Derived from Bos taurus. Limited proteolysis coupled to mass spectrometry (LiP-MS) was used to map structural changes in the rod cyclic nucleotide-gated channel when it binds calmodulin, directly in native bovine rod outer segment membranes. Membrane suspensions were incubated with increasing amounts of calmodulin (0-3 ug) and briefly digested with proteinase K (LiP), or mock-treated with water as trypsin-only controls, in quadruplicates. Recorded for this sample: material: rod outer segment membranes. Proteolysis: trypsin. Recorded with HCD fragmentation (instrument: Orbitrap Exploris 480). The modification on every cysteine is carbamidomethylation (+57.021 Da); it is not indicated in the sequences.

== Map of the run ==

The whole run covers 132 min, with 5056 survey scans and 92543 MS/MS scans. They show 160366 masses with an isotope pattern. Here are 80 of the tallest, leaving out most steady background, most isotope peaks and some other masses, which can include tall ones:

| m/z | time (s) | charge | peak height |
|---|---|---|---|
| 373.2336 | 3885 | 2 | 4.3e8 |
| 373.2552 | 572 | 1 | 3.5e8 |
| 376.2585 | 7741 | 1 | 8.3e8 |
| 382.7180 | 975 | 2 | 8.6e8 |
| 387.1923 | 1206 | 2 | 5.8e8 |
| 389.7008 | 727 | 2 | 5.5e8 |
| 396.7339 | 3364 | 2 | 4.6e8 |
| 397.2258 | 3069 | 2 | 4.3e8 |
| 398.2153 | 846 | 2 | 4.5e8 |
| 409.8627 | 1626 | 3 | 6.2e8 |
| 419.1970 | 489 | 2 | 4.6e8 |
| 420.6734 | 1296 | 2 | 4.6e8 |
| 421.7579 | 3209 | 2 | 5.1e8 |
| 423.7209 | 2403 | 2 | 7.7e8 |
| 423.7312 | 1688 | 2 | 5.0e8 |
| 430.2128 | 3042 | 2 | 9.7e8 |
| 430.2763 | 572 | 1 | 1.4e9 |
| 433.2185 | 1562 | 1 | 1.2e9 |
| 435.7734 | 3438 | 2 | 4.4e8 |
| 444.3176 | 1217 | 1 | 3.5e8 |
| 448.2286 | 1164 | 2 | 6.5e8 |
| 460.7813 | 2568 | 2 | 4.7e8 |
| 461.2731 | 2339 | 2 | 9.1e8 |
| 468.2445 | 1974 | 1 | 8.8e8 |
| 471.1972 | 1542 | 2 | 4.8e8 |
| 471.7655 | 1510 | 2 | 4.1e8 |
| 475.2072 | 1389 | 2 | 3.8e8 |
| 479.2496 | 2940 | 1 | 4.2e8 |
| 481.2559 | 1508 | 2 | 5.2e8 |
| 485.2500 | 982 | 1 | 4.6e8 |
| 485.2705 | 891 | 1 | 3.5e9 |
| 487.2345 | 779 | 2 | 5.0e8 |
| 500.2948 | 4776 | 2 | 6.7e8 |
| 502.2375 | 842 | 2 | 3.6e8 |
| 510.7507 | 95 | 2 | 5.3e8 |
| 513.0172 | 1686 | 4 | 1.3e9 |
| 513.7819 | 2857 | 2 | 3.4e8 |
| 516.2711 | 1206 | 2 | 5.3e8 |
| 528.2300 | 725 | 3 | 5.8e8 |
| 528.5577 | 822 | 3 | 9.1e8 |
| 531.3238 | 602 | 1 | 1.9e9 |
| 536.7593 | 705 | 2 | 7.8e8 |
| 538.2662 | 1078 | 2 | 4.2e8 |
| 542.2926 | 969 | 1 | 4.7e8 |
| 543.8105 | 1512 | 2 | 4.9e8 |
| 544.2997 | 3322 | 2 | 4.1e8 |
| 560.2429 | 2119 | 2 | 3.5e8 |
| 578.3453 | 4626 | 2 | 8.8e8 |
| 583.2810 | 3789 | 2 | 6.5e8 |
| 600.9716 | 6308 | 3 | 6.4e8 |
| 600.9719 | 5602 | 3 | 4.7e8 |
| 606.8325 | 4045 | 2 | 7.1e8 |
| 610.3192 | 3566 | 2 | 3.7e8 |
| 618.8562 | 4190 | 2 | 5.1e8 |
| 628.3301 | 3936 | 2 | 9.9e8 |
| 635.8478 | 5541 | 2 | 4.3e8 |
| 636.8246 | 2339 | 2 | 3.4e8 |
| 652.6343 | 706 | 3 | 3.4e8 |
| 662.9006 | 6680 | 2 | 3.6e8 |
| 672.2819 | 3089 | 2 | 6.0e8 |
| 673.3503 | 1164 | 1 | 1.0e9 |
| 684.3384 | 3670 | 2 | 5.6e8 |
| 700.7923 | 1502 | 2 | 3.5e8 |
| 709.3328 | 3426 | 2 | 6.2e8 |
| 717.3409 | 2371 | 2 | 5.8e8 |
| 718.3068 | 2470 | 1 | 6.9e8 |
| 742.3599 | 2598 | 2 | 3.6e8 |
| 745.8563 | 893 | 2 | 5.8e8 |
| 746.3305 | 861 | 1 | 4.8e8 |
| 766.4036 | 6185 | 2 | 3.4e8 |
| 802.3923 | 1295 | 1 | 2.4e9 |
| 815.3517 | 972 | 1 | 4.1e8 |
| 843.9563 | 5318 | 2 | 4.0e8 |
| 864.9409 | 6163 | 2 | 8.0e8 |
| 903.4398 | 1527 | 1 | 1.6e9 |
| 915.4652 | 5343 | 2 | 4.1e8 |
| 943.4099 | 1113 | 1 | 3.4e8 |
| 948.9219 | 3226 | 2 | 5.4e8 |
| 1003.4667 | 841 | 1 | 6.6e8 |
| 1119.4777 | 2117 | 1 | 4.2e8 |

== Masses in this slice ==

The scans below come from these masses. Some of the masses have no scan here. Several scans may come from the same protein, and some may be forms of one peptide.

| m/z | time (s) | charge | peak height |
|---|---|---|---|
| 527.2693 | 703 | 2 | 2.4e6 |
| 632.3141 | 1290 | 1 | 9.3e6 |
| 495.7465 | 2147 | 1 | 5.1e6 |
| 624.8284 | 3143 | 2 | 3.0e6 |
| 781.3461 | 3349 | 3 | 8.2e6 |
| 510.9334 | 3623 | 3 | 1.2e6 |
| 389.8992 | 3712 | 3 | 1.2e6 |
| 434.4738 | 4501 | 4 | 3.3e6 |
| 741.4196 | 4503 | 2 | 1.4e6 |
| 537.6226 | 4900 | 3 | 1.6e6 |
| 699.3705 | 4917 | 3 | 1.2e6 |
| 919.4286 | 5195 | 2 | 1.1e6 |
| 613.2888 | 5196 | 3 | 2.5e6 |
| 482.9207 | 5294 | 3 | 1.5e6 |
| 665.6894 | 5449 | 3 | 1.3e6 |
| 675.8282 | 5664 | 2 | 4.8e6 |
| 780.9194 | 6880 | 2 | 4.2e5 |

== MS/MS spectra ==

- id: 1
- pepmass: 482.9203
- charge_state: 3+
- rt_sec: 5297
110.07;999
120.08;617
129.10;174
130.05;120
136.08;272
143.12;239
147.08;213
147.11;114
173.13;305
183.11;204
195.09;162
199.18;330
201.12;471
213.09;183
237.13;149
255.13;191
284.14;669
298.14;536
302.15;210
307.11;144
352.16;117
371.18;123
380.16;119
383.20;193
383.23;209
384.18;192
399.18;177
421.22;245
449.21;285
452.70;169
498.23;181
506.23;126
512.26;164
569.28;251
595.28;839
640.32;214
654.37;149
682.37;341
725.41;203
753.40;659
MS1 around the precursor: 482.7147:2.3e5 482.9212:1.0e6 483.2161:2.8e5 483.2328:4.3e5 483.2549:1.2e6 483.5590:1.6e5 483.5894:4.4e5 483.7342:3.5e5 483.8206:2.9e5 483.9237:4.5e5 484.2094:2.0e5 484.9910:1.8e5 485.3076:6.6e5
Fragment matches:
ion	m/z
y2 +GA	147.08
y3 +H	284.14
y4 +V	383.20
y5 +D	498.23
y6 +P	595.28
y6++	298.14
b4	399.18
b5 +I	512.26
b6 +G	569.28
b7 +I	682.37
b8 +A	753.40
a4	371.18
a7	654.37
a8	725.41
internal GH	195.09
internal PD	213.09
internal VH	237.13
internal DVH	352.16
internal PDVH	449.21
internal PDVHG	506.23
imm H	110.07
imm F	120.08
Leading candidate: GFGHIGIAVPDVHGA
How sure: near certain
Lower-ranked matches: n/a
Protein: Lactoylglutathione lyase (GLO1, A4FUZ1)

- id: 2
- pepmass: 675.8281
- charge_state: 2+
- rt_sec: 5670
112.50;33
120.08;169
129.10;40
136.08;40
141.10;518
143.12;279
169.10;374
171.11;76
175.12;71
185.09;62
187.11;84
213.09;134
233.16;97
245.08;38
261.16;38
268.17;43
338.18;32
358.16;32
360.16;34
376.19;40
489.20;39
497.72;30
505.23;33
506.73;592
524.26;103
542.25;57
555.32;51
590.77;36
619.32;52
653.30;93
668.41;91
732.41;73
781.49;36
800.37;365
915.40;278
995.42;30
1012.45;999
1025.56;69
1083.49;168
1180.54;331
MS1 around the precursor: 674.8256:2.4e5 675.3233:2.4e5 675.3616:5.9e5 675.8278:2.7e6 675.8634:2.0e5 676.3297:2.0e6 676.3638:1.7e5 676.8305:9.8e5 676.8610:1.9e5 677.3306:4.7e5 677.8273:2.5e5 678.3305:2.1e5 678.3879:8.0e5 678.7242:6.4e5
Fragment matches:
ion	m/z
y1 +R	175.12
y2 +Y	338.18
y3 +W	524.26
y4 +E	653.30
y5 +F	800.37
y6 +D	915.40
y7 +P	1012.45
y7++	506.73
y8 +A	1083.49
y8++	542.25
y9 +P	1180.54
y9++	590.77
b2 +AV	171.11
b3 +P	268.17
y7-NH3	995.42
y7-H2O++	497.72
a2	143.12
internal PA-CO	141.10
internal PA	169.10
internal PD-CO	185.09
internal PD	213.09
internal PDF	360.16
internal PDFE	489.20
imm F	120.08
imm Y	136.08
Leading candidate: AVPAPDFEWYR
How sure: near certain
Lower-ranked matches: n/a
Protein: Limbic system associated membrane protein (LSAMP, A0A3Q1MYV4)

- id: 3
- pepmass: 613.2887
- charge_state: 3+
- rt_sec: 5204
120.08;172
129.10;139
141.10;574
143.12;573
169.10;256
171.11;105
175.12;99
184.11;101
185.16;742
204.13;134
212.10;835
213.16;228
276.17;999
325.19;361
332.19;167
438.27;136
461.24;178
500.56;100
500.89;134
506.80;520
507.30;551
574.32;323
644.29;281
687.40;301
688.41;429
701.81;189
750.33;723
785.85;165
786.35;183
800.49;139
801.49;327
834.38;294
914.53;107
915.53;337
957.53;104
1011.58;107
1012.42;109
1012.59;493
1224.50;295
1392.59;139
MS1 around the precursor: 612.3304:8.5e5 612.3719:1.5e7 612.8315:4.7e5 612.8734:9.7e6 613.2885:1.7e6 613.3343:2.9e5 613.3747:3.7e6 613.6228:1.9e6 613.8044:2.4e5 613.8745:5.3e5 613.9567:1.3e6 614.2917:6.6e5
Against scan 2, this peptide measures about 487.20 Da heavier. Shared peaks include that scan's b2 and y1. Moved by the same mass, divided by the ion's charge: scan 2's y7++ to 750.33 (y11++ here), y8++ to 785.85 (y12++ here), y9++ to 834.38 (y13++ here).
Fragment matches:
ion	m/z
y1 +R	175.12
y2 +T	276.17
y9++	644.29
y10++ +D	701.81
y11++ +P	750.33
y12++ +A	785.85
y13++ +P	834.38
b2 +AV	171.11
a2	143.12
imm F	120.08
y12++ M+1	786.35
Leading candidate: AVPAPDFEWYRDDTR
How sure: near certain
Lower-ranked matches: n/a
Protein: Limbic system associated membrane protein (LSAMP, A0A3Q1MYV4)

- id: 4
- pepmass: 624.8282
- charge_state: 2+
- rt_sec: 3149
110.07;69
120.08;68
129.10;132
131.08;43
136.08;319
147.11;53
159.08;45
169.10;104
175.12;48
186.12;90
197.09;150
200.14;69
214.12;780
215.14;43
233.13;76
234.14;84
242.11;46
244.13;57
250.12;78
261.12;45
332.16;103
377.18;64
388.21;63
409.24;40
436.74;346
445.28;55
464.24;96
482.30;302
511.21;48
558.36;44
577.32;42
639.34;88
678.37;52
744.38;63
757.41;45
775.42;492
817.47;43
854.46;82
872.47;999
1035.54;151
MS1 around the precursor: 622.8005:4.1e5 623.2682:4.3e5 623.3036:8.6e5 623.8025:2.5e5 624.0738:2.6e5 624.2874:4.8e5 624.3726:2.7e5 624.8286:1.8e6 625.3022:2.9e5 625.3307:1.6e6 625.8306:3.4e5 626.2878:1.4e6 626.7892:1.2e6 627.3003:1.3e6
Fragment matches:
ion	m/z
y1 +K	147.11
y2 +S	234.14
y4 +TE	464.24
y5 +I	577.32
y6 +T	678.37
y7 +P	775.42
y7++	388.21
y8 +P	872.47
y8++	436.74
y9 +Y	1035.54
b2 +VN	214.12
b3 +Y	377.18
y1-H2O	129.10
y7-H2O	757.41
y8-H2O	854.46
b2-NH3	197.09
a2	186.12
internal TI	215.14
internal YP-CO	233.13
internal YP	261.12
internal PPTI	409.24
internal PPTITE	639.34
imm Y	136.08
Leading candidate: VNYPPTITESK
How sure: near certain
Lower-ranked matches: n/a
Protein: Limbic system associated membrane protein (LSAMP, A0A3Q1MYV4)

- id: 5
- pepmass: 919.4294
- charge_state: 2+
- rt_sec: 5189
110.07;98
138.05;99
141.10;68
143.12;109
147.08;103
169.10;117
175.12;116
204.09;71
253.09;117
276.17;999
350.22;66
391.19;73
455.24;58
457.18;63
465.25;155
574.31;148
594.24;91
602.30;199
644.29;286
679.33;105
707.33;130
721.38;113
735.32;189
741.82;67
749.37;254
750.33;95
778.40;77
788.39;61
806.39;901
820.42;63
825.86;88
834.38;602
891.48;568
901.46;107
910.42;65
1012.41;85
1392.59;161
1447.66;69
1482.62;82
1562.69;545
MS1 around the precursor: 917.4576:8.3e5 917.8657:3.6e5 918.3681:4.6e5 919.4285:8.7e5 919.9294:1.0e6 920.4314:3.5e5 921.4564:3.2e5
Same neutral mass as scan 3, at another charge and at about the same time. Shared peaks include scan 3's y1, y2, y9++, y11++ and y13++.
Fragment matches:
ion	m/z
y1 +R	175.12
y2 +T	276.17
y3 +D	391.19
y9++	644.29
y11++ +PD	750.33
y13++ +PA	834.38
b12	1447.66
b13 +D	1562.69
y11-NH3	1482.62
y11-NH3++	741.82
y13-NH3++	825.86
a2	143.12
precursor-H2O++	910.42
internal PA-CO	141.10
internal PA	169.10
Leading candidate: AVPAPDFEWYRDDTR
How sure: very likely
Lower-ranked matches: n/a
Protein: Limbic system associated membrane protein (LSAMP, A0A3Q1MYV4)

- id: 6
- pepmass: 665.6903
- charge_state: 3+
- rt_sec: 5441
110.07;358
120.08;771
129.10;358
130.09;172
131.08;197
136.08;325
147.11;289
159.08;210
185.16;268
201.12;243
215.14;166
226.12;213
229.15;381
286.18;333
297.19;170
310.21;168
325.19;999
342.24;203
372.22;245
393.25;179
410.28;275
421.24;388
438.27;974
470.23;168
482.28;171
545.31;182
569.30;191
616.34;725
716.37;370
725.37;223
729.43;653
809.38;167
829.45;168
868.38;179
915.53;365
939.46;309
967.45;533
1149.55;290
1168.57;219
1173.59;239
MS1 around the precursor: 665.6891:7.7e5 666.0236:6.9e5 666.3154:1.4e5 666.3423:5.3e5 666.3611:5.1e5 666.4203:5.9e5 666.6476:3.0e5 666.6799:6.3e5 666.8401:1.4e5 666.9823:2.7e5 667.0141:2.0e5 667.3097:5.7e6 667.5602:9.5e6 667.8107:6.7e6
Fragment matches:
ion	m/z
y1 +K	147.11
y5	545.31
y6 +A	616.34
y7 +L	729.43
y9 +SV	915.53
b2 +GT	159.08
b9	868.38
b10 +V	967.45
y1-H2O	129.10
y1-NH3	130.09
y2-NH3	201.12
b12-H2O	1149.55
a2	131.08
imm H	110.07
Leading candidate: GTLSDEHAGVISVLAQQAAK
How sure: very likely
Lower-ranked matches: n/a
Protein: Ragulator complex protein LAMTOR5 (LAMTOR5, Q3SZ68)

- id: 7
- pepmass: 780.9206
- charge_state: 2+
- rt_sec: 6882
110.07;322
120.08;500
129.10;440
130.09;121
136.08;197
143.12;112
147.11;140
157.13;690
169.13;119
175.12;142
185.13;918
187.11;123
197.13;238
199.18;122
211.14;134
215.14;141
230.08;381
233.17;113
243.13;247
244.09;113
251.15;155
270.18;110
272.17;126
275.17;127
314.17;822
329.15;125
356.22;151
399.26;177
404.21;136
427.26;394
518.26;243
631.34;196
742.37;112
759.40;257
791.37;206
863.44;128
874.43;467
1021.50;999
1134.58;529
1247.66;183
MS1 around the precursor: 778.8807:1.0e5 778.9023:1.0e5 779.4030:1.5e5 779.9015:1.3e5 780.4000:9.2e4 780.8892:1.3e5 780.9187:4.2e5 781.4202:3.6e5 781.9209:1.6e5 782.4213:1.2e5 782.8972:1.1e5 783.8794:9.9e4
Fragment matches:
ion	m/z
y1 +K	147.11
y3 +GA	275.17
y4 +E	404.21
y5 +N	518.26
y6 +L	631.34
y7 +Q	759.40
y8 +D	874.43
y9 +F	1021.50
y10 +L	1134.58
y11 +L	1247.66
b2 +AL	185.13
b3 +E	314.17
b4 +L	427.26
y1-H2O	129.10
y1-NH3	130.09
y7-NH3	742.37
a2	157.13
a4	399.26
internal LE-CO	215.14
internal LE	243.13
internal DQ	244.09
internal LEL	356.22
imm F	120.08
Leading candidate: ALELLFDQLNEGAK
How sure: near certain
Lower-ranked matches: n/a
Protein: Protein-L-isoaspartate(D-aspartate) O-methyltransferase (PCMT1, P15246)

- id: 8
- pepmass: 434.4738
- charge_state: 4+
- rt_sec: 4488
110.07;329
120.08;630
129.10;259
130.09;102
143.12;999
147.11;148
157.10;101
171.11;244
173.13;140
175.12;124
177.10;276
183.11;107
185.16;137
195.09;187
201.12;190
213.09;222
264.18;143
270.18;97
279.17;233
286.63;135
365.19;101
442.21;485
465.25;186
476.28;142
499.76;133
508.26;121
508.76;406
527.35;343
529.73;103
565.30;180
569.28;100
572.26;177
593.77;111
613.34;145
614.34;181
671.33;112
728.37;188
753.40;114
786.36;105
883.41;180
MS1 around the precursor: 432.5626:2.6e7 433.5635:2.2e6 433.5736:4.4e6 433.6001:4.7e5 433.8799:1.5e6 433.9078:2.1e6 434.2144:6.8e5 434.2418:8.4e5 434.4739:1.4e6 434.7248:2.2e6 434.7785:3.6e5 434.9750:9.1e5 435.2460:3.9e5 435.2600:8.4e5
Against scan 1, this peptide measures about 288.13 Da heavier. Recurring here: that scan's b6 and b8. Moved by the same mass, divided by the ion's charge: scan 1's y3 to 572.26 (y5 here), y4 to 671.33 (y6 here), y5 to 786.36 (y7 here), y6 to 883.41 (y8 here), y6++ to 442.21 (y8++ here).
Fragment matches:
ion	m/z
y1 +K	147.11
y5	572.26
y5++	286.63
y6 +V	671.33
y7 +D	786.36
y8 +P	883.41
y8++	442.21
b6	569.28
b8 +IA	753.40
y1-H2O	129.10
y1-NH3	130.09
a2	177.10
internal GHIG	365.19
imm H	110.07
imm F	120.08
Leading candidate: GFGHIGIAVPDVHGACK
How sure: very likely
Lower-ranked matches: n/a
Protein: Lactoylglutathione lyase (GLO1, A4FUZ1)

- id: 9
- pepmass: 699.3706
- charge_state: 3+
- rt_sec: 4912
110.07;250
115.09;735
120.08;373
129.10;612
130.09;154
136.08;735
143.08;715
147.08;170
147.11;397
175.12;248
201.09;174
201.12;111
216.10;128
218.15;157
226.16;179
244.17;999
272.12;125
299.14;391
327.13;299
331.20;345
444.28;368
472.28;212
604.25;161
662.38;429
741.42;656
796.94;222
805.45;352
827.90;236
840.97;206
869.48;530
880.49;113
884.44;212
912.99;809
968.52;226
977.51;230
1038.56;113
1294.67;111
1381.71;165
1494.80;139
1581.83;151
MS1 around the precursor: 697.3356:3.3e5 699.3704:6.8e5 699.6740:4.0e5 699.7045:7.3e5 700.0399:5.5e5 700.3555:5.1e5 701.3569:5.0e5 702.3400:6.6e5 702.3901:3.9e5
Fragment matches:
ion	m/z
y1 +K	147.11
y2 +P	244.17
y3 +S	331.20
y4 +I	444.28
y12++	662.38
y14++ +SA	741.42
y15++ +Q	805.45
y16++ +A	840.97
y17++ +G	869.48
y18++ +S	912.99
y19++ +E	977.51
b2 +AA	143.08
b3 +E	272.12
b14	1381.71
y1-H2O	129.10
y1-NH3	130.09
y2-H2O	226.16
y15-NH3++	796.94
y19-H2O++	968.52
a2	115.09
internal AE	201.09
internal IS	201.12
internal QS	216.10
Leading candidate: AAESGAQSAPLRLEGVDISPK
How sure: near certain
Lower-ranked matches: n/a
Protein: Peptidyl-prolyl cis-trans isomerase FKBP4 (FKBP4, Q9TRY0)

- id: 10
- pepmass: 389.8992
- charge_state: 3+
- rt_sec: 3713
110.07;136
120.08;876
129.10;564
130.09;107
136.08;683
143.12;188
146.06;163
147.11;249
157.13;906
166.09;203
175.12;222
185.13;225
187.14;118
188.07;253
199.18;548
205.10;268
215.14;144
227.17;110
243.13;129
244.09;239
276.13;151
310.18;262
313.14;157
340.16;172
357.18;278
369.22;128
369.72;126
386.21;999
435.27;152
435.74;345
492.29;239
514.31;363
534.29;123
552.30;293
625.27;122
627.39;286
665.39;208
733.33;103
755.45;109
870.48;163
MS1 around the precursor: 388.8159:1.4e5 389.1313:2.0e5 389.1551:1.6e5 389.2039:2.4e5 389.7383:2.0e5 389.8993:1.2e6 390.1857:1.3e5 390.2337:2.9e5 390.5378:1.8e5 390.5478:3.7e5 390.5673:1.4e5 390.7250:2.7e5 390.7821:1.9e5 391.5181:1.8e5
Fragment matches:
ion	m/z
y1 +R	175.12
y4 +PGG	386.21
y5 +K	514.31
y6 +L	627.39
y7 +Q	755.45
y8 +D	870.48
y8++	435.74
y9++ +I	492.29
b2 +AL	185.13
y7-NH3++	369.72
a2	157.13
internal IDQ	357.18
Leading candidate: ALIDQLKPGGR
How sure: near certain
Lower-ranked matches: n/a
Protein: Protein-L-isoaspartate(D-aspartate) O-methyltransferase (PCMT1, P15246)

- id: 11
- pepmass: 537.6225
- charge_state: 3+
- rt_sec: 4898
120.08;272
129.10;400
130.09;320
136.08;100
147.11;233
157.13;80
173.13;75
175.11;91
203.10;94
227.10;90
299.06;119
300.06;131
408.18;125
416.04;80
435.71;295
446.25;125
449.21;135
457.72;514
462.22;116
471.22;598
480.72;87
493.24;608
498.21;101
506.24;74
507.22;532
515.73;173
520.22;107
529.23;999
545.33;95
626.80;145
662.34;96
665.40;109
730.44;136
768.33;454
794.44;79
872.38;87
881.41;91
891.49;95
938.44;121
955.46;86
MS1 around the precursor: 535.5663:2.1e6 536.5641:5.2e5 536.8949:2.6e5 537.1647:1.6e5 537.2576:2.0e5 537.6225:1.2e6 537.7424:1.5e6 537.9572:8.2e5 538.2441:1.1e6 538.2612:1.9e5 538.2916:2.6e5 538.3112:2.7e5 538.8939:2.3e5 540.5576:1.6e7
Fragment matches:
ion	m/z
y1 +K	147.11
y5	545.33
y7 +GK	730.44
b4	506.24
b6 +FD	768.33
b7 +L	881.41
b8 +G	938.44
b11++ +KGE	626.80
y1-H2O	129.10
y1-NH3	130.09
imm F	120.08
Leading candidate: DRFSFDLGKGEVIK
How sure: near certain
Lower-ranked matches: n/a
Protein: Peptidyl-prolyl cis-trans isomerase FKBP4 (FKBP4, Q9TRY0)

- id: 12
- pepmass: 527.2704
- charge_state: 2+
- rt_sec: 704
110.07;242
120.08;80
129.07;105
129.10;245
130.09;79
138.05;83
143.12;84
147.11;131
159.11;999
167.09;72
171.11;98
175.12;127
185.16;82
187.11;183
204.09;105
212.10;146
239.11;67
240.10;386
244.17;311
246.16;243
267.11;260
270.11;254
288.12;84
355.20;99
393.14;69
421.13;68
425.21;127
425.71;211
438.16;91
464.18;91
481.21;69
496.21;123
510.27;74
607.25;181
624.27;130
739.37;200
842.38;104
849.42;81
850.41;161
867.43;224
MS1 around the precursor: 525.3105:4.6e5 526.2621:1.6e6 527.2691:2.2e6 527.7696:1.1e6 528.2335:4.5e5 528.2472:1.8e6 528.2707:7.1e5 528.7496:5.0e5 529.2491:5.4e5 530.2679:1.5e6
Fragment matches:
ion	m/z
y1 +K	147.11
y2 +P	244.17
y4 +HE	510.27
y6 +TQ	739.37
y7 +Q	867.43
b2 +SV	187.11
y1-H2O	129.10
y1-NH3	130.09
y3-H2O	355.20
y7-H2O	849.42
y7-NH3	850.41
y7-H2O++	425.21
y7-NH3++	425.71
a2	159.11
internal HE-CO	239.11
internal HE	267.11
internal TQHE	496.21
imm H	110.07
Leading candidate: SVQTQHEPK
How sure: near certain
Lower-ranked matches: n/a
Protein: Limbic system associated membrane protein (LSAMP, A0A3Q1MYV4)

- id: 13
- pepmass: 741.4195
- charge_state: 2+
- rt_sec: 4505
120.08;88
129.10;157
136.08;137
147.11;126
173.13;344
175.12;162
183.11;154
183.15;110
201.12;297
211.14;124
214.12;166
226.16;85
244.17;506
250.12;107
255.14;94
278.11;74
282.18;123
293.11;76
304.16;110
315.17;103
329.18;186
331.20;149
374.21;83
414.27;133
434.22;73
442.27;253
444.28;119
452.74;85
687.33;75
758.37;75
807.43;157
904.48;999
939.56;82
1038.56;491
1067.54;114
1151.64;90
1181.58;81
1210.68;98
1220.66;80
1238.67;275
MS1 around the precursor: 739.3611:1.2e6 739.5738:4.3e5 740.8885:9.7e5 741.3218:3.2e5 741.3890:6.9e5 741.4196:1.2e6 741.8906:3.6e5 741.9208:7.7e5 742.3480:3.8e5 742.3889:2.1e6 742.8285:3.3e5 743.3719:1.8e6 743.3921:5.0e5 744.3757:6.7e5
Relative to scan 9, this peptide measures about 614.27 Da lighter. Recurring here: that scan's y1, y2, y3 and y4.
Fragment matches:
ion	m/z
y1 +K	147.11
y2 +P	244.17
y3 +S	331.20
y4 +I	444.28
b10	1038.56
b11 +I	1151.64
b12 +S	1238.67
y1-H2O	129.10
y2-H2O	226.16
b12-H2O	1220.66
a12	1210.68
internal APL	282.18
Leading candidate: SAPLRLEGVDISPK
How sure: very likely
Lower-ranked matches: n/a
Protein: Peptidyl-prolyl cis-trans isomerase FKBP4 (FKBP4, Q9TRY0)

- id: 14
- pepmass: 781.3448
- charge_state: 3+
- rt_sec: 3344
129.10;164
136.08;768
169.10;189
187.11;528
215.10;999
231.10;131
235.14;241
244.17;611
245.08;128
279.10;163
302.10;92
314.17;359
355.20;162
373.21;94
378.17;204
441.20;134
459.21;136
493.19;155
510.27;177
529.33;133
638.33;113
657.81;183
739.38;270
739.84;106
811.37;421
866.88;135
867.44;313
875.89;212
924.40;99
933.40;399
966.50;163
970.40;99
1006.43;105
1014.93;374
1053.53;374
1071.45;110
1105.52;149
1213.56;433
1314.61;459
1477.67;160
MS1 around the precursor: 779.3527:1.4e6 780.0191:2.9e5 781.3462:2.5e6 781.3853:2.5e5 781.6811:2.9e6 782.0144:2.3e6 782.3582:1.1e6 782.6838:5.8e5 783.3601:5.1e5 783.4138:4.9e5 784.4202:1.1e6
Against scan 12, the neutral mass is about 1288.49 Da heavier. The peaks in common include that scan's y2, y4 and y6.
Fragment matches:
ion	m/z
y2 +PK	244.17
y3 +E	373.21
y3++	187.11
y4 +H	510.27
y5 +Q	638.33
y6 +T	739.38
y8 +VQ	966.50
y9 +S	1053.53
y10 +C	1213.56
y11 +T	1314.61
y11++	657.81
y12 +Y	1477.67
y14++ +GS	811.37
y15++ +E	875.89
y16++ +D	933.40
y17++ +Y	1014.93
b2 +VD	215.10
b3 +V	314.17
y1-H2O	129.10
y3-H2O	355.20
y15-H2O++	866.88
y16-H2O++	924.40
y17-NH3++	1006.43
internal DE	245.08
internal YD	279.10
internal DEG	302.10
internal DVY	378.17
internal DVYD	493.19
imm Y	136.08
Leading candidate: VDVYDEGSYTCSVQTQHEPK
How sure: near certain
Lower-ranked matches: n/a
Protein: Limbic system associated membrane protein (LSAMP, A0A3Q1MYV4)

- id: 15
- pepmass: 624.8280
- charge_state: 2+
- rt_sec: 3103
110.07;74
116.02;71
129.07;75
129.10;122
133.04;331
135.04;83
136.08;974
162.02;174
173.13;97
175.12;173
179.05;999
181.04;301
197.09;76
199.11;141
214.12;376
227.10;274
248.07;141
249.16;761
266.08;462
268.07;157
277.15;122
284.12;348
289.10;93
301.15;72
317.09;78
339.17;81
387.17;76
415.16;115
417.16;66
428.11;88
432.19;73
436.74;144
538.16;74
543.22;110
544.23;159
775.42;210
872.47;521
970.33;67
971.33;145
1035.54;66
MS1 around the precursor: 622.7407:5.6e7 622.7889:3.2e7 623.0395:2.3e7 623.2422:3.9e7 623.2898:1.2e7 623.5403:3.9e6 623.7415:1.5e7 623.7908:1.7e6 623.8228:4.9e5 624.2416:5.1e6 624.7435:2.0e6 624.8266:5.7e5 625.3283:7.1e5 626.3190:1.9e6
The same precursor as scan 4. Recurring here: scan 4's b2, y7, y8, y8++ and y9.
Fragment matches:
ion	m/z
y7	775.42
y8 +P	872.47
y8++	436.74
y9 +Y	1035.54
b2 +VN	214.12
y1-H2O	129.10
b2-NH3	197.09
imm Y	136.08
Leading candidate: VNYPPTITESK
How sure: likely
Lower-ranked matches: n/a
Protein: Limbic system associated membrane protein (LSAMP, A0A3Q1MYV4), if the peptide is right

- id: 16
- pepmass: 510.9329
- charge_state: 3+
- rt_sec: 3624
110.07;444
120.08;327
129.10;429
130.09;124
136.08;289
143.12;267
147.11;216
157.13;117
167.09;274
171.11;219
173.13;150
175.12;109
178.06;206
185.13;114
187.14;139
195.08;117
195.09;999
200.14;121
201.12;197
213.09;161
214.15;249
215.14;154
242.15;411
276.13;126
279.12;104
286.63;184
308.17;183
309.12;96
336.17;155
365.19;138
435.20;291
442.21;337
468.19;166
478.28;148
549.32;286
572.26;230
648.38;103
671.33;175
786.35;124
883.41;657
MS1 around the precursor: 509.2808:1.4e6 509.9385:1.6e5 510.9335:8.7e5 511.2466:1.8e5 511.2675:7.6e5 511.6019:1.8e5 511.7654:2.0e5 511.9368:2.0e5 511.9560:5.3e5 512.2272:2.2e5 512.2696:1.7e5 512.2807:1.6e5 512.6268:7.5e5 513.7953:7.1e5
Against scan 8, the neutral mass is about 204.09 Da lighter. The peaks in common include that scan's y1, y5, y5++, y6, y7, y8 and y8++. Moved by the same mass: scan 8's b6 to 365.19 (b4 here), b8 to 549.32 (b6 here).
Fragment matches:
ion	m/z
y1 +K	147.11
y4 +GAC	435.20
y5 +H	572.26
y5++	286.63
y6 +V	671.33
y6++	336.17
y7 +D	786.35
y8 +P	883.41
y8++	442.21
b2 +GH	195.09
b3 +I	308.17
b4 +G	365.19
b5 +I	478.28
b6 +A	549.32
b7 +V	648.38
y1-H2O	129.10
y1-NH3	130.09
a2	167.09
internal IG-CO	143.12
internal IA-CO	157.13
internal IG	171.11
internal IA	185.13
internal PD	213.09
internal GIA	242.15
imm H	110.07
Leading candidate: GHIGIAVPDVHGACK
How sure: near certain
Lower-ranked matches: n/a
Protein: Lactoylglutathione lyase (GLO1, A4FUZ1)

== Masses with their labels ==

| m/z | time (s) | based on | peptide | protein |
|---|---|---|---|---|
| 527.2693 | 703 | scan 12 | SVQTQHEPK | LSAMP |
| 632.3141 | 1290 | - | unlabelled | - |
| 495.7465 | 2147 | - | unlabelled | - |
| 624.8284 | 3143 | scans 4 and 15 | VNYPPTITESK | LSAMP |
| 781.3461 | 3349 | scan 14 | VDVYDEGSYTCSVQTQHEPK | LSAMP |
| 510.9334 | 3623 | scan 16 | GHIGIAVPDVHGACK | GLO1 |
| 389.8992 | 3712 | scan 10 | ALIDQLKPGGR | PCMT1 |
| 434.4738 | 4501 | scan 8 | GFGHIGIAVPDVHGACK | GLO1 |
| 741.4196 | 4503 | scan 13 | SAPLRLEGVDISPK | FKBP4 |
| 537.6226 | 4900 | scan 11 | DRFSFDLGKGEVIK | FKBP4 |
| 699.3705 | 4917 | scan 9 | AAESGAQSAPLRLEGVDISPK | FKBP4 |
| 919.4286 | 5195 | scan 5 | AVPAPDFEWYRDDTR | LSAMP |
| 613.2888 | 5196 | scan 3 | AVPAPDFEWYRDDTR | LSAMP |
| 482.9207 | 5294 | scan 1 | GFGHIGIAVPDVHGA | GLO1 |
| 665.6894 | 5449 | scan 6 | GTLSDEHAGVISVLAQQAAK | LAMTOR5 |
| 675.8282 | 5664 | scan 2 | AVPAPDFEWYR | LSAMP |
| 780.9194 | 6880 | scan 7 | ALELLFDQLNEGAK | PCMT1 |

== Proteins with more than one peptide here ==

- Scans 1, 8 and 16: 3 peptides of Lactoylglutathione lyase (GLO1, A4FUZ1). These scans cover residues 124-140 of its 184 residues.
- Scans 2, 3, 4, 5, 12 and 14: 5 peptides of Limbic system associated membrane protein (LSAMP, A0A3Q1MYV4). These scans cover residues 101-120, 215-225 and 243-257 of its 361 residues. Scan 15 may belong here too.
- Scans 7 and 10: 2 peptides of Protein-L-isoaspartate(D-aspartate) O-methyltransferase (PCMT1, P15246). These scans cover residues 68-81 and 168-178 of its 227 residues.
- Scans 9, 11 and 13: 3 peptides of Peptidyl-prolyl cis-trans isomerase FKBP4 (FKBP4, Q9TRY0). These scans cover residues 8-28 and 75-88 of its 459 residues.